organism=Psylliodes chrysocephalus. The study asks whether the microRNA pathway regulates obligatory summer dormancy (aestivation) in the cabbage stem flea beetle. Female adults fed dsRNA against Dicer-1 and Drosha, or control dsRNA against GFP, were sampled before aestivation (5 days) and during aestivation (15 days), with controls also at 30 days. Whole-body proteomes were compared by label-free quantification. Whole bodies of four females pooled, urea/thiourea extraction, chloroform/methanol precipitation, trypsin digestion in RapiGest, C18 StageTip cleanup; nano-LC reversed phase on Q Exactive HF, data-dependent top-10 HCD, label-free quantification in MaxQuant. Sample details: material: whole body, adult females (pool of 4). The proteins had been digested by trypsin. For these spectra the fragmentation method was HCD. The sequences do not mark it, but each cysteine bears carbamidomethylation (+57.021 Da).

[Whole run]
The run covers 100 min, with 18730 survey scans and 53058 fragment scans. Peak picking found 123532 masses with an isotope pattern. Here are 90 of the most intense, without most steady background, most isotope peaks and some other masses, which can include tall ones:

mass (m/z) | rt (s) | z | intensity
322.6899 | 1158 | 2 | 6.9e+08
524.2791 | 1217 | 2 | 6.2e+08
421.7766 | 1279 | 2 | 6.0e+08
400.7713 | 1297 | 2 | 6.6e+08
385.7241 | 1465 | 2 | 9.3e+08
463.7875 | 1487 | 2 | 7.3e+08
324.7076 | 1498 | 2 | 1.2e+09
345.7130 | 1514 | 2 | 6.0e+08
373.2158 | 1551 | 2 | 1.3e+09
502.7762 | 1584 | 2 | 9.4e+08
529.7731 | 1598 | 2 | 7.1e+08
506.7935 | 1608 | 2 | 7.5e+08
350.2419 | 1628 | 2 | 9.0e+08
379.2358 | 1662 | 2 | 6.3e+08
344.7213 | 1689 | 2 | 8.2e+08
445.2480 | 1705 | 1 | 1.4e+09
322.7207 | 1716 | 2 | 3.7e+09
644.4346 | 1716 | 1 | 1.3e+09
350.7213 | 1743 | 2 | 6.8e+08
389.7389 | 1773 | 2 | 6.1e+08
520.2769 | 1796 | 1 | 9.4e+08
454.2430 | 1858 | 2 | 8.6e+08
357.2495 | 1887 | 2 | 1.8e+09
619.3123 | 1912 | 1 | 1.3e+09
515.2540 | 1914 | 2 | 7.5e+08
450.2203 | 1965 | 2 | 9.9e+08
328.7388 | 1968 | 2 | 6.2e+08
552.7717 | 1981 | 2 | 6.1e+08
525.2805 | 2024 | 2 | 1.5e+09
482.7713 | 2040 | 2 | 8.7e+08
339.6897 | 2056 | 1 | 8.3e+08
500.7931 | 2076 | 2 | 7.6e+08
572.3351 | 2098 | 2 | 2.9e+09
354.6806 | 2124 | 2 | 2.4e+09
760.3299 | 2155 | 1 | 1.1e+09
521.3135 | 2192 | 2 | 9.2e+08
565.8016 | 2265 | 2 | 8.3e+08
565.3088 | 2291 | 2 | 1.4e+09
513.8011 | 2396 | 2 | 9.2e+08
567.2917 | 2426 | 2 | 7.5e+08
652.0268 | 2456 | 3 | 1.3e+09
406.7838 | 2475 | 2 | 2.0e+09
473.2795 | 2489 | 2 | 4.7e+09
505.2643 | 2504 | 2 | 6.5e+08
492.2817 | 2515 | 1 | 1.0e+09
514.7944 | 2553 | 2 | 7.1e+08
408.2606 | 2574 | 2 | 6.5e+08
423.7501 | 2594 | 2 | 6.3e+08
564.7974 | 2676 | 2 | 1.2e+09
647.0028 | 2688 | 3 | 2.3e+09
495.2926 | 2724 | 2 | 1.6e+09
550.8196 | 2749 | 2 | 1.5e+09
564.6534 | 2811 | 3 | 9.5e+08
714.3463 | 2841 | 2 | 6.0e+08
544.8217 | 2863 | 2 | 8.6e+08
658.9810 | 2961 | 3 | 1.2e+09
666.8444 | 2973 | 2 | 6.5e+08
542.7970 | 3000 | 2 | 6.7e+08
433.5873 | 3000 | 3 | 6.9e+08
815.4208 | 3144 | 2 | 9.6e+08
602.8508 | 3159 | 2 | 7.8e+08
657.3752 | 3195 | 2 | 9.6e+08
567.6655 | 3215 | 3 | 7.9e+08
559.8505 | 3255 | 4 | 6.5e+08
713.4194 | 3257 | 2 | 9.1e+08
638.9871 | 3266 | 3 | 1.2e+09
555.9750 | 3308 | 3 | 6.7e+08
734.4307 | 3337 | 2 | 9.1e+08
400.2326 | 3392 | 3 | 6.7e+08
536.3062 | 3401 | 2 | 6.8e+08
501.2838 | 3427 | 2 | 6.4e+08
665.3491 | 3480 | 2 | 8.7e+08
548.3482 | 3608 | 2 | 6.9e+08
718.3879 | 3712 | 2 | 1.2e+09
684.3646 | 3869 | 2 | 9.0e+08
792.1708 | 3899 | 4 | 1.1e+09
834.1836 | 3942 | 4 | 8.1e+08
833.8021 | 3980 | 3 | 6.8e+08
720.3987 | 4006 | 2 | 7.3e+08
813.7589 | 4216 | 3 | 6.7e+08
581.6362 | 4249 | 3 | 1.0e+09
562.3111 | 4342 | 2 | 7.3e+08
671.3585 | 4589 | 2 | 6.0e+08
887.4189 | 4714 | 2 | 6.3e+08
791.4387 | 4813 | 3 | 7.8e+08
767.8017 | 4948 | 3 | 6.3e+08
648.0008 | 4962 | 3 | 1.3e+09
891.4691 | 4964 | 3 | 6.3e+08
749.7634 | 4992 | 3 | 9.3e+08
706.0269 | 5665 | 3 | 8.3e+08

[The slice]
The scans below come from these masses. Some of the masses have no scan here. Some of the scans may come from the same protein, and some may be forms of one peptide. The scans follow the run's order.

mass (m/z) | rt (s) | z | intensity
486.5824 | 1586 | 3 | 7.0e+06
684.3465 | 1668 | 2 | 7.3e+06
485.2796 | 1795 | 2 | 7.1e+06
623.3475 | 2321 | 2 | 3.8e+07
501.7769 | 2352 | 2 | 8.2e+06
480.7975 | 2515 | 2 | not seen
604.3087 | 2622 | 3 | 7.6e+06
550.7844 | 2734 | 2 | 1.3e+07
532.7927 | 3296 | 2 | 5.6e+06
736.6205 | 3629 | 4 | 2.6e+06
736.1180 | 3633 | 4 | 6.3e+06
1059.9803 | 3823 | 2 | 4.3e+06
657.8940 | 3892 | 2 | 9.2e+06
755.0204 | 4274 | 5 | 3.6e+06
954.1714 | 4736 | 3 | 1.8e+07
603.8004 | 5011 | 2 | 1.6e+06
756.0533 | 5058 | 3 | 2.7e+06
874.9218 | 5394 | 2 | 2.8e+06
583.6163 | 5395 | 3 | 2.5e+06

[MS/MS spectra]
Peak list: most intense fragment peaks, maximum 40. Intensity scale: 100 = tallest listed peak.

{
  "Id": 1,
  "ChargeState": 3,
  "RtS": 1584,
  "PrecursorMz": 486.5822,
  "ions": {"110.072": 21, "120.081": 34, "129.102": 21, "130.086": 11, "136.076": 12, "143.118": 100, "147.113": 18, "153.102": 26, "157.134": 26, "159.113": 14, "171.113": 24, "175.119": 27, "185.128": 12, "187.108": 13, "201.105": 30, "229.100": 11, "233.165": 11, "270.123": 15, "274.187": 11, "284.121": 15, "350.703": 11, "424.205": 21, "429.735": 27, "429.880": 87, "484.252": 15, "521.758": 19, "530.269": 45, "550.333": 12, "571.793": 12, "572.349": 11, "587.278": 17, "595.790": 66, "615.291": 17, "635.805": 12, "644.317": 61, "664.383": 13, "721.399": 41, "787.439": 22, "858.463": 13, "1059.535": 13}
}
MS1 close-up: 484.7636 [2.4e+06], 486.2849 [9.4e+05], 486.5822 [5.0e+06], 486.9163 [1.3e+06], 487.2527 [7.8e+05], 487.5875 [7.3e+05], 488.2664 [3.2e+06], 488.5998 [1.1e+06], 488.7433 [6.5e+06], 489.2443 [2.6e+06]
Fragment annotation:
* 175.119 = y1 +R
* 274.187 = y2 +V
* 550.333 = y4 +YI
* 664.383 = y5 +N
* 721.399 = y6 +G
* 858.463 = y7 +H
* 429.735 = y7²⁺
* 1059.535 = y9 +SN
* 530.269 = y9²⁺
* 595.790 = y10²⁺ +M
* 644.317 = y11²⁺ +P
* 429.880 = y11³⁺
* 171.113 = b2 +GL
* 521.758 = y9-NH3²⁺
* 587.278 = y10-NH3²⁺
* 635.805 = y11-NH3²⁺
* 153.102 = b2-H2O
* 143.118 = a2
* 201.105 = internal PM-CO
* 229.100 = internal PM
* 110.072 = Imm-H
* 136.076 = Imm-Y
Possible peptides:
1. GLPMSNHGNYIVR (prob. 0.99)
From: Electron transfer flavoprotein-ubiquinone oxidoreductase (PSYICH_LOCUS3853, A0A9P0CIP4)

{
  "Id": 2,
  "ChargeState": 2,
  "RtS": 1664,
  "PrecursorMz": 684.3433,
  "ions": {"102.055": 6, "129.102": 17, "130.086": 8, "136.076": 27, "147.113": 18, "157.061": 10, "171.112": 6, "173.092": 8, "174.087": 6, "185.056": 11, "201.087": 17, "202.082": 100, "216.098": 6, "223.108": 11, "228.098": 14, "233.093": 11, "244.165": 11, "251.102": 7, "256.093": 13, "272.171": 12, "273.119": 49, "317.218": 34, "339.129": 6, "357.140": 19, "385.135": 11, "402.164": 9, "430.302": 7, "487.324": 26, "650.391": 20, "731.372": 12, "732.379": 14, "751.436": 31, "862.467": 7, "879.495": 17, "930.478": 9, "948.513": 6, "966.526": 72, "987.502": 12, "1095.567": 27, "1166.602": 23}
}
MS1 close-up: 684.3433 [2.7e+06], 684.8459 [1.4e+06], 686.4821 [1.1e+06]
Fragment annotation:
* 147.113 = y1 +K
* 317.218 = y3 +GL
* 430.302 = y4 +I
* 487.324 = y5 +G
* 650.391 = y6 +Y
* 751.436 = y7 +T
* 879.495 = y8 +Q
* 966.526 = y9 +S
* 1095.567 = y10 +E
* 1166.602 = y11 +A
* 202.082 = b2 +SN
* 273.119 = b3 +A
* 402.164 = b4 +E
* 129.102 = y1-H2O
* 130.086 = y1-NH3
* 862.467 = y8-NH3
* 948.513 = y9-H2O
* 185.056 = b2-NH3
* 256.093 = b3-NH3
* 385.135 = b4-NH3
* 174.087 = a2
* 171.112 = internal GI
* 173.092 = internal AE-CO
* 201.087 = internal AE
* 216.098 = internal SQ
* 102.055 = Imm-E
* 136.076 = Imm-Y
Possible peptides:
1. SNAESQTYGIGLK (prob. 0.99)
From: Electron transfer flavoprotein-ubiquinone oxidoreductase (PSYICH_LOCUS3853, A0A9P0CIP4)

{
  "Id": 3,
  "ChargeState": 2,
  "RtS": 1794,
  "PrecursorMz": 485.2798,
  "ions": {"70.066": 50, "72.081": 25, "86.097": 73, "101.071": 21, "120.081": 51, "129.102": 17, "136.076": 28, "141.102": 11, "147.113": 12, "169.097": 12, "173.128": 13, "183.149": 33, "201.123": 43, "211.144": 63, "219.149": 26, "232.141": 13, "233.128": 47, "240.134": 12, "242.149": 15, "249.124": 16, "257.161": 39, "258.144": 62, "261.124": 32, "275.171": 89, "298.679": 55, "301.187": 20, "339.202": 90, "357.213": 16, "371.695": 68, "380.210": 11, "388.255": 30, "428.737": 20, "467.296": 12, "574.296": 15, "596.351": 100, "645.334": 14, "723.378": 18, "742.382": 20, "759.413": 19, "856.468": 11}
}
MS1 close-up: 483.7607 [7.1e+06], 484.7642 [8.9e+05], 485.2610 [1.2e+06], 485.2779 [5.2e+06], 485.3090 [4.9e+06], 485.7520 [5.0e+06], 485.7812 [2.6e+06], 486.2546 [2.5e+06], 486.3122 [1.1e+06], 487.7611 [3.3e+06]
Fragment annotation:
* 596.351 = y6
* 298.679 = y6²⁺
* 759.413 = y7 +Y
* 380.210 = y7²⁺
* 856.468 = y8 +P
* 428.737 = y8²⁺
* 211.144 = b2 +IP
* 742.382 = y7-NH3
* 371.695 = y7-NH3²⁺
* 183.149 = a2
* 233.128 = internal PY-CO
* 261.124 = internal PY
* 70.066 = Imm-P
* 86.097 = Imm-L/I
* 136.076 = Imm-Y
Possible peptides:
1. IPYPGGPIR (prob. 0.50)
2. other (prob. 0.50)
From: diacylglycerol cholinephosphotransferase (PSYICH_LOCUS3585, A0A9P0CJ38), if the peptide is right

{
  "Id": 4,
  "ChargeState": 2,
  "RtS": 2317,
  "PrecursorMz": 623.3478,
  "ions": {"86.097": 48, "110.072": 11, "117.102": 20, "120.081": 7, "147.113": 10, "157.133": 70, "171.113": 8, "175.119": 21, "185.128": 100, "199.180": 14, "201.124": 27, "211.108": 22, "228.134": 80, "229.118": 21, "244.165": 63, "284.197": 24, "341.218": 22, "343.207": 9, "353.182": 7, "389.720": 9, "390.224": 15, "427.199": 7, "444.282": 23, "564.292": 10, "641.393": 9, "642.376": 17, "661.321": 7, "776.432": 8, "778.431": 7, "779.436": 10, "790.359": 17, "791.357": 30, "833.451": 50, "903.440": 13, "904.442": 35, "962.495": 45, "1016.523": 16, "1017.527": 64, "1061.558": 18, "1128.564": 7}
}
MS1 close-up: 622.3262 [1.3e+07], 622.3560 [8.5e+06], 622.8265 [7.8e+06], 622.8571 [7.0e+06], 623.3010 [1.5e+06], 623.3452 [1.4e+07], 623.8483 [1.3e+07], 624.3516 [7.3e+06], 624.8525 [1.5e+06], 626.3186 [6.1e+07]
Fragment annotation:
* 147.113 = y1 +K
* 244.165 = y2 +P
* 444.282 = y4 +SI
* 776.432 = y7 +GFQ
* 833.451 = y8 +G
* 962.495 = y9 +E
* 1061.558 = y10 +V
* 185.128 = b2 +AL
* 284.197 = b3 +V
* 157.133 = a2
* 201.124 = internal SI
* 211.108 = internal VE-H2O
* 229.118 = internal VE
* 86.097 = Imm-L/I
* 120.081 = Imm-F
Possible peptides:
1. ALVEGGFQSIPK (prob. 0.99)
From: Electron transfer flavoprotein-ubiquinone oxidoreductase (PSYICH_LOCUS3853, A0A9P0CIP4)

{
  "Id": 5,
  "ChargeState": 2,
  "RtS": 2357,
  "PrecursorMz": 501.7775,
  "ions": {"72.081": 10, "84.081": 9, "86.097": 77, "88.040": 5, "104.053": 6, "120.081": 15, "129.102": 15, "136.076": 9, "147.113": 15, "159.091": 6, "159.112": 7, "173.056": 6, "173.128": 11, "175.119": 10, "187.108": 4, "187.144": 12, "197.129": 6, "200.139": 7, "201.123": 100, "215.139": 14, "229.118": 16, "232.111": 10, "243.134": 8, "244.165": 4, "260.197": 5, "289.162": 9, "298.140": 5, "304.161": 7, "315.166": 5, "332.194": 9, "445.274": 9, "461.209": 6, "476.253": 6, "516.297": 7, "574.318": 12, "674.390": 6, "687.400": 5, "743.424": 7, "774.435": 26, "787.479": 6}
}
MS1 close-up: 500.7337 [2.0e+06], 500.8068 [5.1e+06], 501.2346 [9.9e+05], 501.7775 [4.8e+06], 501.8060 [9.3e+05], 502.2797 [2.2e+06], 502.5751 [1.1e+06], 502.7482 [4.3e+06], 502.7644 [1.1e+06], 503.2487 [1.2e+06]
Fragment annotation:
* 147.113 = y1 +K
* 332.194 = y3 +NA
* 445.274 = y4 +L
* 574.318 = y5 +E
* 687.400 = y6 +I
* 774.435 = y7 +S
* 229.118 = b2 +DI
* 129.102 = y1-H2O
* 200.139 = y2-H2O
* 315.166 = y3-NH3
* 298.140 = b3-H2O
* 88.040 = a1
* 201.123 = a2
* 215.139 = internal IE-CO
* 243.134 = internal IE
* 84.081 = Imm-K-NH3
* 86.097 = Imm-L/I
Possible peptides:
1. DISIELNAK (prob. 0.99)
From: Protoporphyrinogen oxidase (PSYICH_LOCUS526, A0A9P0G7D4)

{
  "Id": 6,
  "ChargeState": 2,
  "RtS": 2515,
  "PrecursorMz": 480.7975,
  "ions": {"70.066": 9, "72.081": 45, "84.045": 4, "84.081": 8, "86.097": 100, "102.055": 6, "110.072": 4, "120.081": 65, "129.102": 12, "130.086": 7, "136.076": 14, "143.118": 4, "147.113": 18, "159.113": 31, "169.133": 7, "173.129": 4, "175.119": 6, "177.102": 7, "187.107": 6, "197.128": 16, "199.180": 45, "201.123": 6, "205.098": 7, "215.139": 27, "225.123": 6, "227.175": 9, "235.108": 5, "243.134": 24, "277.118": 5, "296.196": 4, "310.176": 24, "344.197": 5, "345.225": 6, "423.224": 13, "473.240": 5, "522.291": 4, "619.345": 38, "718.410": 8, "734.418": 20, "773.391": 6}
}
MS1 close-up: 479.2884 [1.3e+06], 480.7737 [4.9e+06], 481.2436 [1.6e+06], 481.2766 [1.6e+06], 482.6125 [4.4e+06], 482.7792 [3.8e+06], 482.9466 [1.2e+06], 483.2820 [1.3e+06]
Fragment annotation: no ion series assigned
Possible peptides: unassigned

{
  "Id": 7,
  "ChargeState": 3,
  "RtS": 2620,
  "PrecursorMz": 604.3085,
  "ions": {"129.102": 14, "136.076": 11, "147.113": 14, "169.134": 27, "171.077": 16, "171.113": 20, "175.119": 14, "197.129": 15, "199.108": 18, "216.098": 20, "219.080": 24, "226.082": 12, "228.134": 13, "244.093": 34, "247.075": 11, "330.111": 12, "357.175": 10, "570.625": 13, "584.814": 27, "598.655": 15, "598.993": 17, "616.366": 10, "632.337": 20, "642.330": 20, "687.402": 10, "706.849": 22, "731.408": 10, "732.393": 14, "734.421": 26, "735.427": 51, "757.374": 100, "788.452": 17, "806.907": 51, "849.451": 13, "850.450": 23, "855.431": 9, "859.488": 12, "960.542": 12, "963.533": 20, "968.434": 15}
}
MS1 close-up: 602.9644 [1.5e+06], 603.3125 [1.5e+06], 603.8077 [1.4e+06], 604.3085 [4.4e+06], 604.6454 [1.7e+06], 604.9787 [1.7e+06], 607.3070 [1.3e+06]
Fragment annotation:
* 175.119 = y1 +R
* 584.814 = y10²⁺
* 642.330 = y11²⁺ +D
* 706.849 = y12²⁺ +E
* 757.374 = y13²⁺ +T
* 806.907 = y14²⁺ +V
* 855.431 = y15²⁺ +P
* 570.625 = y15³⁺
* 199.108 = b2 +TP
* 859.488 = y7-H2O
* 171.113 = a2
Possible peptides:
1. TPVTEDSFGFLTANRR (prob. 0.90)
From: Electron transfer flavoprotein-ubiquinone oxidoreductase (PSYICH_LOCUS3853, A0A9P0CIP4)

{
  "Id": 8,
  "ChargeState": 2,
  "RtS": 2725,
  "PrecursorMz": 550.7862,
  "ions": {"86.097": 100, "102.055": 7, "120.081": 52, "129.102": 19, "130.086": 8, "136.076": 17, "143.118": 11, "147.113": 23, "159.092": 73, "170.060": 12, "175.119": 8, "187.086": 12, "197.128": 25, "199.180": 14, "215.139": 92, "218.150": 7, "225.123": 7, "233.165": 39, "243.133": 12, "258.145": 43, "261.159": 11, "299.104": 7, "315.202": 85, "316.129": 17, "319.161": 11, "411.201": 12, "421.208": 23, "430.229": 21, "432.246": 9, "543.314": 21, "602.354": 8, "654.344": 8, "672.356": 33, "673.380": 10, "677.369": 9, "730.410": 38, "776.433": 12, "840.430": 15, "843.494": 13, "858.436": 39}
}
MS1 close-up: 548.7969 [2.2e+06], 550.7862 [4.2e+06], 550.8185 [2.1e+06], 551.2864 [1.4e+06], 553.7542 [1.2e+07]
Fragment annotation:
* 147.113 = y1 +K
* 218.150 = y2 +A
* 315.202 = y3 +P
* 430.229 = y4 +D
* 543.314 = y5 +I
* 672.356 = y6 +E
* 858.436 = y7 +W
* 243.133 = b2 +EI
* 129.102 = y1-H2O
* 130.086 = y1-NH3
* 654.344 = y6-H2O
* 840.430 = y7-H2O
* 421.208 = y7-NH3²⁺
* 225.123 = b2-H2O
* 411.201 = b3-H2O
* 102.055 = a1
* 215.139 = a2
* 316.129 = internal WE
* 86.097 = Imm-L/I
* 159.092 = Imm-W
Possible peptides:
1. EIWEIDPAK (prob. 0.99)
From: Electron transfer flavoprotein-ubiquinone oxidoreductase (PSYICH_LOCUS3853, A0A9P0CIP4)

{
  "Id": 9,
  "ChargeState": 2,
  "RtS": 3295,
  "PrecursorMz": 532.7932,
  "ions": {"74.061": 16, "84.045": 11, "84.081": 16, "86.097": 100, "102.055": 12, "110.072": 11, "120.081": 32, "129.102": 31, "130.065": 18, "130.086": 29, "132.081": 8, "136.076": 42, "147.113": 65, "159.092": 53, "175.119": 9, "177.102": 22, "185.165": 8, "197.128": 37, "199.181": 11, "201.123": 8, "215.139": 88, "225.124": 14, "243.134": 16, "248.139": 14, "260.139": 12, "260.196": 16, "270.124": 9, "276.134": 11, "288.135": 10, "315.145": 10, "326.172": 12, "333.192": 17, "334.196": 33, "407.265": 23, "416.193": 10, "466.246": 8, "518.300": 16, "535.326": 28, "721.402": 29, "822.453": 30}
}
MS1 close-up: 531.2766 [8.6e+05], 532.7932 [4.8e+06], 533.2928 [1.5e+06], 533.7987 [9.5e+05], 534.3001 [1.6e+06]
Fragment annotation:
* 147.113 = y1 +K
* 260.196 = y2 +I
* 407.265 = y3 +F
* 535.326 = y4 +Q
* 721.402 = y5 +W
* 822.453 = y6 +T
* 243.134 = b2 +EL
* 129.102 = y1-H2O
* 130.086 = y1-NH3
* 518.300 = y4-NH3
* 225.124 = b2-H2O
* 326.172 = b3-H2O
* 102.055 = a1
* 215.139 = a2
* 248.139 = internal QF-CO
* 260.139 = internal TW-CO
* 270.124 = internal TW-H2O
* 276.134 = internal QF
* 288.135 = internal TW
* 315.145 = internal WQ
* 416.193 = internal TWQ
* 74.061 = Imm-T
* 84.045 = Imm-E-H2O
* 84.081 = Imm-K-NH3
* 86.097 = Imm-L/I
* 120.081 = Imm-F
* 159.092 = Imm-W
Possible peptides:
1. ELTWQFIK (prob. 0.98)
From: Aminopeptidase (PSYICH_LOCUS6307, A0A9P0CRS8)

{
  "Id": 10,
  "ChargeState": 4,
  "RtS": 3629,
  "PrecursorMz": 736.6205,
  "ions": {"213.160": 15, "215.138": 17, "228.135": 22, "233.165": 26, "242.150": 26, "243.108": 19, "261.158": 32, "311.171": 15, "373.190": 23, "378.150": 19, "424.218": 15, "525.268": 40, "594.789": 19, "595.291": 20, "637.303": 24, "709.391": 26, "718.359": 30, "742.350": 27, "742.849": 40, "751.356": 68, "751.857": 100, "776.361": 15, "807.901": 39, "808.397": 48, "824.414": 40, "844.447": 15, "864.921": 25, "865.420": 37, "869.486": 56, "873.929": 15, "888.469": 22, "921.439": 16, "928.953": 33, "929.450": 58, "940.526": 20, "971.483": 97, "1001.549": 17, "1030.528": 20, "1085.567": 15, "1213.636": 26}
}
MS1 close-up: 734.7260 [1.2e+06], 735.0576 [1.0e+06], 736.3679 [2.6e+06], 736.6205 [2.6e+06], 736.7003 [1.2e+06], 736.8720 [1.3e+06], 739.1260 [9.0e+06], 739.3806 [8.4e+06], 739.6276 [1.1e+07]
Fragment annotation:
* 261.158 = y2 +NK
* 424.218 = y3 +Y
* 525.268 = y4 +T
* 709.391 = y6 +AI
* 824.414 = y7 +D
* 971.483 = y8 +F
* 594.789 = b11²⁺
* 751.356 = b14²⁺ +PSE
* 807.901 = b15²⁺ +I
* 864.921 = b16²⁺ +N
* 928.953 = b17²⁺ +Q
* 311.171 = y5-NH3²⁺
* 742.350 = b14-H2O²⁺
* 742.849 = b14-NH3²⁺
* 215.138 = internal IT
* 228.135 = internal IN
* 242.150 = internal QI
* 243.108 = internal NQ
* 595.291 = b11²⁺ M+1
* 751.857 = b14²⁺ M+1
* 808.397 = b15²⁺ M+1
* 865.420 = b16²⁺ M+1
* 929.450 = b17²⁺ M+1
Possible peptides:
1. NSHSIEVAVHNPSEINQIFDAITYNK at M+3 (prob. 0.90)
From: Aminopeptidase (PSYICH_LOCUS6307, A0A9P0CRS8)

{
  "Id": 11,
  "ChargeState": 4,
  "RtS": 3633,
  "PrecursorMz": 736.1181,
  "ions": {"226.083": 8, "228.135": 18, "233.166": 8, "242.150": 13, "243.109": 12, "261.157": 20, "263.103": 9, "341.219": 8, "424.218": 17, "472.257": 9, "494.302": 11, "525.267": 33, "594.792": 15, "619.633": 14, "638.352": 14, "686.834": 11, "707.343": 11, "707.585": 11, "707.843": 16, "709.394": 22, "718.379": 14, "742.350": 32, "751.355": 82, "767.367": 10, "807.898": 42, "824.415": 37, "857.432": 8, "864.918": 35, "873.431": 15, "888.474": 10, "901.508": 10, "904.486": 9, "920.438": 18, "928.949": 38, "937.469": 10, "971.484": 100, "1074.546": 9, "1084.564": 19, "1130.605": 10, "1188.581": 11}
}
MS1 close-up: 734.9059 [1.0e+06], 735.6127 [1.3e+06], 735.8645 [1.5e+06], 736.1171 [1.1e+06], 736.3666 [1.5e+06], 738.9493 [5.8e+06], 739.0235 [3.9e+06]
Fragment annotation:
* 261.157 = y2 +NK
* 424.218 = y3 +Y
* 525.267 = y4 +T
* 638.352 = y5 +I
* 709.394 = y6 +A
* 824.415 = y7 +D
* 971.484 = y8 +F
* 1084.564 = y9 +I
* 767.367 = b7
* 937.469 = b9 +AV
* 1188.581 = b11 +HN
* 594.792 = b11²⁺
* 686.834 = b13²⁺ +PS
* 751.355 = b14²⁺ +E
* 807.898 = b15²⁺ +I
* 864.918 = b16²⁺ +N
* 928.949 = b17²⁺ +Q
* 619.633 = b17³⁺
* 742.350 = b14-H2O²⁺
* 228.135 = internal IN
* 242.150 = internal QI
* 243.109 = internal NQ
* 263.103 = internal FD
Possible peptides:
1. NSHSIEVAVHNPSEINQIFDAITYNK at M+1 (prob. 0.99)
From: Aminopeptidase (PSYICH_LOCUS6307, A0A9P0CRS8)

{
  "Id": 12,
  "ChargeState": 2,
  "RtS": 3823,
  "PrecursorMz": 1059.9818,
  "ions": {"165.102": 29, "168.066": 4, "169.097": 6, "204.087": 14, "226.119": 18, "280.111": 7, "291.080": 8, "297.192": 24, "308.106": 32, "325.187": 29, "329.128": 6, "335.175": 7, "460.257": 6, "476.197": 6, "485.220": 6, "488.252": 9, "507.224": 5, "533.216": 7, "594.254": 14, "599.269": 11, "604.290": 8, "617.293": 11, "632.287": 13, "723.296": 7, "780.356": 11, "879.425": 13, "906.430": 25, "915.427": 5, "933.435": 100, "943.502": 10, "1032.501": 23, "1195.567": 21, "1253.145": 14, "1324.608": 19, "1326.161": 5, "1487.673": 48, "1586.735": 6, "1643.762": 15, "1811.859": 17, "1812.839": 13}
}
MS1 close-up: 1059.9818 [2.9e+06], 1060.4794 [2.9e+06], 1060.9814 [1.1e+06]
Fragment annotation:
* 335.175 = y3 +GMK
* 507.224 = y5 +GD
* 594.254 = y6 +S
* 723.296 = y7 +E
* 933.435 = y9 +PL
* 1032.501 = y10 +V
* 1195.567 = y11 +Y
* 1324.608 = y12 +E
* 1487.673 = y13 +Y
* 1586.735 = y14 +V
* 1643.762 = y15 +G
* 1811.859 = y17 +PA
* 906.430 = y17²⁺
* 308.106 = b2 +FC
* 476.197 = b4 +PA
* 533.216 = b5 +G
* 632.287 = b6 +V
* 915.427 = y9-H2O
* 280.111 = a2
* 604.290 = a6
* 169.097 = internal PA
* 226.119 = internal PAG
* 325.187 = internal PAGV
* 329.128 = internal CPA
* 488.252 = internal PAGVY
* 599.269 = internal PLESGD
* 617.293 = internal PAGVYE
Possible peptides:
1. FCPAGVYEYVPLESGDGMK (prob. 0.99)
From: Electron transfer flavoprotein-ubiquinone oxidoreductase (PSYICH_LOCUS3853, A0A9P0CIP4)

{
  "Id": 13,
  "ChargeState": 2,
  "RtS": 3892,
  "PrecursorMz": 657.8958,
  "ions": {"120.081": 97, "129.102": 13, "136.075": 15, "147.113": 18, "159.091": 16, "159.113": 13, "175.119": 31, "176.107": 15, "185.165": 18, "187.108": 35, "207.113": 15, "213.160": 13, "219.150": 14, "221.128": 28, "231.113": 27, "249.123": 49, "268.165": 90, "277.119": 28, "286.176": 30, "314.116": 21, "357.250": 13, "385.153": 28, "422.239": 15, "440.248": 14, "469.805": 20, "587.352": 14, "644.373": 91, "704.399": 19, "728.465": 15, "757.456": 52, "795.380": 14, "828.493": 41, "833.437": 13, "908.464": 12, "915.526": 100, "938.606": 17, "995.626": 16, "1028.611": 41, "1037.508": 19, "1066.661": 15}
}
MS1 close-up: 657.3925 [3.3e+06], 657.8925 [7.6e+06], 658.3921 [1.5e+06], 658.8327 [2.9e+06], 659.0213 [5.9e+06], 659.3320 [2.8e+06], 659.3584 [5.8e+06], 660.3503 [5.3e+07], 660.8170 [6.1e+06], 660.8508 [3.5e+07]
Fragment annotation:
* 175.119 = y1 +R
* 587.352 = y5
* 644.373 = y6 +G
* 757.456 = y7 +L
* 828.493 = y8 +A
* 915.526 = y9 +S
* 1028.611 = y10 +L
* 187.108 = b2 +VS
* 286.176 = b3 +V
* 268.165 = b3-H2O
* 159.113 = a2
* 185.165 = internal VL-CO
* 213.160 = internal VL
Possible peptides:
1. VSVLSALGAEIVR at M+1 (prob. 0.90)
From: Cystathionine beta-synthase (PSYICH_LOCUS10990, A0A9P0D205)

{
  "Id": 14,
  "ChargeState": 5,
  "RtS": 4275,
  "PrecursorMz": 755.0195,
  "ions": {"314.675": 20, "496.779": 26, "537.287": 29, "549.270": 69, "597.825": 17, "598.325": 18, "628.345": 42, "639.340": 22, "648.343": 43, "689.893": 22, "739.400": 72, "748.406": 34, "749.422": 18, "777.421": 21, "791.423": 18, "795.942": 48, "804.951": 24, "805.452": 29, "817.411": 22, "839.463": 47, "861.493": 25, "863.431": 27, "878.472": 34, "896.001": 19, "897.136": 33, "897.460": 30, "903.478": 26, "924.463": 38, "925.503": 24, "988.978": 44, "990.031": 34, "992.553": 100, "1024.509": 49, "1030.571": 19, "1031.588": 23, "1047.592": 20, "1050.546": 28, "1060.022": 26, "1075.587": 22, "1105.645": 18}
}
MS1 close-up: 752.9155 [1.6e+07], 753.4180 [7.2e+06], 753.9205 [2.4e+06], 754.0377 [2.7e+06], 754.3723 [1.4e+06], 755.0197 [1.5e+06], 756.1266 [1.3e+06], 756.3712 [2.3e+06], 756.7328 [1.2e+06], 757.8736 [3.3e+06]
Fragment annotation:
* 992.553 = y10
* 496.779 = y10²⁺
* 1105.645 = y11 +I
* 689.893 = y14²⁺ +SSV
* 839.463 = y17²⁺ +GLE
* 896.001 = y18²⁺ +I
* 597.825 = b11²⁺
* 648.343 = b12²⁺ +T
* 748.406 = b14²⁺ +LS
* 804.951 = b15²⁺ +L
* 861.493 = b16²⁺ +I
* 925.503 = b17²⁺ +Q
* 990.031 = b18²⁺ +E
* 314.675 = y7-NH3²⁺
* 878.472 = y9-NH3
* 639.340 = b12-H2O²⁺
* 739.400 = b14-H2O²⁺
* 795.942 = b15-H2O²⁺
* 598.325 = b11²⁺ M+1
* 805.452 = b15²⁺ M+1
Possible peptides:
1. TIRPHGLAAYNTLSLIQEIGLESSVIPIHSTAPAAK at M+2 (prob. 0.90)
From: Protoporphyrinogen oxidase (PSYICH_LOCUS526, A0A9P0G7D4)

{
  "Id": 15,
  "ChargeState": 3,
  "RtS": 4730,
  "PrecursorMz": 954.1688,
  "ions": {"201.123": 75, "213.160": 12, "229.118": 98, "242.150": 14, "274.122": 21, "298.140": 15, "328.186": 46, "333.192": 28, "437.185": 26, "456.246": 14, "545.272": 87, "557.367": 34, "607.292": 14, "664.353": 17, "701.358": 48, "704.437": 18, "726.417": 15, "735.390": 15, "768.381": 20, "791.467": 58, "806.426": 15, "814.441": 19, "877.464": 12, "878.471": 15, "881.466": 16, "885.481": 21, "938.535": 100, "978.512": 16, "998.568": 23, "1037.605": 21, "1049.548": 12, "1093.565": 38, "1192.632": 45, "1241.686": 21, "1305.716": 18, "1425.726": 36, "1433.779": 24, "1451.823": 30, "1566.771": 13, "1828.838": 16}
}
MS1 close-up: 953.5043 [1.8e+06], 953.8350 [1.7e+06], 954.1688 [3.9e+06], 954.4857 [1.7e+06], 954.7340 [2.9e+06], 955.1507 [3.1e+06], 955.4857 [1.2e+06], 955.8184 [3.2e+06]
Fragment annotation:
* 333.192 = y2 +WK
* 545.272 = y4 +PD
* 1425.726 = y12
* 878.471 = b9
* 1093.565 = b12 +SGA
* 1192.632 = b13 +V
* 1305.716 = b14 +I
* 1433.779 = b15 +Q
* 298.140 = internal PEA
Possible peptides:
1. ASEIGGHILSGAVIQPEALDELIPDWK at M+2 (prob. 0.90)
From: Electron transfer flavoprotein-ubiquinone oxidoreductase (PSYICH_LOCUS3853, A0A9P0CIP4)

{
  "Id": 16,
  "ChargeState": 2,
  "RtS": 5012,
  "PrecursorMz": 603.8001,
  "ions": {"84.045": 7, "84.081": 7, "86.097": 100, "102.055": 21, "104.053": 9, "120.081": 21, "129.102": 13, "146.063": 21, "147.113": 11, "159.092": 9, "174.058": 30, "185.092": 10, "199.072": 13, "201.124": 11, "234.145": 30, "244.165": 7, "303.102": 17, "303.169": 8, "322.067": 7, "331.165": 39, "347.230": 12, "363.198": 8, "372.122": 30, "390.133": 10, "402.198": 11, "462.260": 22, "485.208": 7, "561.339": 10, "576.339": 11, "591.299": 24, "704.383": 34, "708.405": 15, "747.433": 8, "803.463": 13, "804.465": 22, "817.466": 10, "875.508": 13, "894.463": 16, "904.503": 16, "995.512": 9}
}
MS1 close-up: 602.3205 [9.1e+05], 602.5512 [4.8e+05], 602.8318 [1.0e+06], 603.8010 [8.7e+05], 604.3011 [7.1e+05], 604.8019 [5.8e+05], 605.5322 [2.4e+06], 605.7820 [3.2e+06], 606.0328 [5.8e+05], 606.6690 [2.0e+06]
Fragment annotation:
* 147.113 = y1 +K
* 234.145 = y2 +S
* 347.230 = y3 +I
* 462.260 = y4 +D
* 591.299 = y5 +E
* 704.383 = y6 +I
* 817.466 = y7 +L
* 904.503 = y8 +S
* 174.058 = b1 +[+42.0106]-M
* 303.102 = b2 +E
* 390.133 = b3 +S
* 129.102 = y1-H2O
* 372.122 = b3-H2O
* 485.208 = b4-H2O
* 146.063 = a1
* 201.124 = internal SL
* 84.045 = Imm-E-H2O
* 84.081 = Imm-K-NH3
* 86.097 = Imm-L/I
* 102.055 = Imm-E
* 104.053 = Imm-M
Possible peptides:
1. [+42.0106]-MESLIEDISK (prob. 0.99)
From: Cell division cycle protein 27 homolog (PSYICH_LOCUS7692, A0A9P0CUA0)

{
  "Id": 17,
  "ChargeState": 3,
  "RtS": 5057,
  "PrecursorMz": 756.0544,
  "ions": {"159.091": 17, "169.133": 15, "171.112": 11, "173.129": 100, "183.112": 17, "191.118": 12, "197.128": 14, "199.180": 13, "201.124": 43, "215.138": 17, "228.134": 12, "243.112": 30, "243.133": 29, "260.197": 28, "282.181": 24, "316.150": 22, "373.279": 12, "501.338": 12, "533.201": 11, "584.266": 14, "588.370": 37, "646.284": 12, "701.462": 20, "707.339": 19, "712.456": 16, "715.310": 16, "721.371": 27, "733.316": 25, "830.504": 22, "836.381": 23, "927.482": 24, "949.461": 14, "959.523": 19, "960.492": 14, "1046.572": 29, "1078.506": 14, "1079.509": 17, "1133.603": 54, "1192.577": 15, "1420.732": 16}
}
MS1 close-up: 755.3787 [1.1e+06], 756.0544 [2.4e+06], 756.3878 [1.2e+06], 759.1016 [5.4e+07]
Fragment annotation:
* 260.197 = y2 +LK
* 373.279 = y3 +L
* 501.338 = y4 +Q
* 588.370 = y5 +S
* 701.462 = y6 +L
* 830.504 = y7 +E
* 1046.572 = y9 +SE
* 1133.603 = y10 +S
* 201.124 = b2 +SI
* 316.150 = b3 +D
* 733.316 = b7
* 183.112 = b2-H2O
* 584.266 = b6-H2O
* 715.310 = b7-H2O
* 173.129 = a2
* 215.138 = internal EL-CO
* 243.133 = internal EL
Possible peptides:
1. SIDASQMISSISSEELSQLLK (prob. 0.99)
From: Protoporphyrinogen oxidase (PSYICH_LOCUS526, A0A9P0G7D4)

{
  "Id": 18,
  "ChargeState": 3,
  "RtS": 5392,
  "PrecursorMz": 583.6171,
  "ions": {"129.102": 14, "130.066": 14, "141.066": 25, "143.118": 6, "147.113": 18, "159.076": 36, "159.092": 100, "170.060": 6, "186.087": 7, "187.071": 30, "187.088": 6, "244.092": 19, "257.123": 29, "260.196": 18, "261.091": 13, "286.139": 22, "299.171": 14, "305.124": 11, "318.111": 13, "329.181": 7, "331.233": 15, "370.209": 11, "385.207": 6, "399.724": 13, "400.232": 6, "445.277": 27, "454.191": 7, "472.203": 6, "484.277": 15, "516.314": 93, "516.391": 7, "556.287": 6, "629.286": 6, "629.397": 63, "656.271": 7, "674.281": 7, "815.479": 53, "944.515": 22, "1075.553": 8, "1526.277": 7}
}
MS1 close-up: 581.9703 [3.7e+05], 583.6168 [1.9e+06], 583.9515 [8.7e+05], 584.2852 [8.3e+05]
Fragment annotation:
* 147.113 = y1 +K
* 260.196 = y2 +L
* 331.233 = y3 +A
* 445.277 = y4 +N
* 516.314 = y5 +A
* 629.397 = y6 +L
* 815.479 = y7 +W
* 944.515 = y8 +E
* 1075.553 = y9 +M
* 187.071 = b2 +GE
* 244.092 = b3 +G
* 472.203 = b5 +LD
* 674.281 = b7 +MA
* 129.102 = y1-H2O
* 399.724 = y7-NH3²⁺
* 454.191 = b5-H2O
* 656.271 = b7-H2O
* 159.076 = a2
* 186.087 = internal AN
* 257.123 = internal ANA
* 261.091 = internal ME
* 286.139 = internal GLD
* 299.171 = internal LAN
* 318.111 = internal DMA
* 370.209 = internal LANA
* 159.092 = Imm-W
Possible peptides:
1. GEGLDMAMEWLANALK (prob. 0.99)
From: ADP-ribosylation factor-like protein 1 (PSYICH_LOCUS6089, A0A9P0CS04)

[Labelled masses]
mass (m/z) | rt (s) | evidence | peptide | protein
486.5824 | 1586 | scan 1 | GLPMSNHGNYIVR | Electron transfer flavoprotein-ubiquinone oxidoreductase (A0A9P0CIP4)
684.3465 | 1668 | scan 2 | SNAESQTYGIGLK | Electron transfer flavoprotein-ubiquinone oxidoreductase (A0A9P0CIP4)
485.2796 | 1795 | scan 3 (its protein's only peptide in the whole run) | IPYPGGPIR (only a guess) | diacylglycerol cholinephosphotransferase (A0A9P0CJ38), if the peptide is right (rests on one peptide)
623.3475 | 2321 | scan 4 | ALVEGGFQSIPK | Electron transfer flavoprotein-ubiquinone oxidoreductase (A0A9P0CIP4)
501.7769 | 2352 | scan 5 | DISIELNAK | Protoporphyrinogen oxidase (A0A9P0G7D4)
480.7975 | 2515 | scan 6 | no label | -
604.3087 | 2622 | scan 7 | TPVTEDSFGFLTANRR | Electron transfer flavoprotein-ubiquinone oxidoreductase (A0A9P0CIP4)
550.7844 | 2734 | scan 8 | EIWEIDPAK | Electron transfer flavoprotein-ubiquinone oxidoreductase (A0A9P0CIP4)
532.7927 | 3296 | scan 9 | ELTWQFIK | Aminopeptidase (A0A9P0CRS8)
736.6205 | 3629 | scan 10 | NSHSIEVAVHNPSEINQIFDAITYNK at M+3 | Aminopeptidase (A0A9P0CRS8)
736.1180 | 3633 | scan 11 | NSHSIEVAVHNPSEINQIFDAITYNK at M+1 | Aminopeptidase (A0A9P0CRS8)
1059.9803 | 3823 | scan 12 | FCPAGVYEYVPLESGDGMK | Electron transfer flavoprotein-ubiquinone oxidoreductase (A0A9P0CIP4)
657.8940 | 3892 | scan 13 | VSVLSALGAEIVR at M+1 | Cystathionine beta-synthase (A0A9P0D205)
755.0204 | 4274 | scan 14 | TIRPHGLAAYNTLSLIQEIGLESSVIPIHSTAPAAK at M+2 | Protoporphyrinogen oxidase (A0A9P0G7D4)
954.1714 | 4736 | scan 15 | ASEIGGHILSGAVIQPEALDELIPDWK at M+2 | Electron transfer flavoprotein-ubiquinone oxidoreductase (A0A9P0CIP4)
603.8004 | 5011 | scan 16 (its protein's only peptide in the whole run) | [+42.0106]-MESLIEDISK | Cell division cycle protein 27 homolog (A0A9P0CUA0) (rests on one peptide)
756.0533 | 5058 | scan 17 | SIDASQMISSISSEELSQLLK | Protoporphyrinogen oxidase (A0A9P0G7D4)
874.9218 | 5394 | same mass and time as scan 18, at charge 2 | GEGLDMAMEWLANALK | ADP-ribosylation factor-like protein 1 (A0A9P0CS04)
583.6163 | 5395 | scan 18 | GEGLDMAMEWLANALK | ADP-ribosylation factor-like protein 1 (A0A9P0CS04)

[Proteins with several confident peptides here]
- Scans 1, 2, 4, 7, 8, 12 and 15: 7 peptides of Electron transfer flavoprotein-ubiquinone oxidoreductase (PSYICH_LOCUS3853, A0A9P0CIP4). These scans cover residues 89-115, 123-138, 146-158, 247-268, 348-359 and 540-558 of its 597 residues.
- Scans 5, 14 and 17: 3 peptides of Protoporphyrinogen oxidase (PSYICH_LOCUS526, A0A9P0G7D4). These scans cover residues 58-93, 248-256 and 276-296 of its 465 residues.
- Scans 9, 10 and 11: 2 peptides of Aminopeptidase (PSYICH_LOCUS6307, A0A9P0CRS8). These scans cover residues 367-392 and 774-781 of its 867 residues.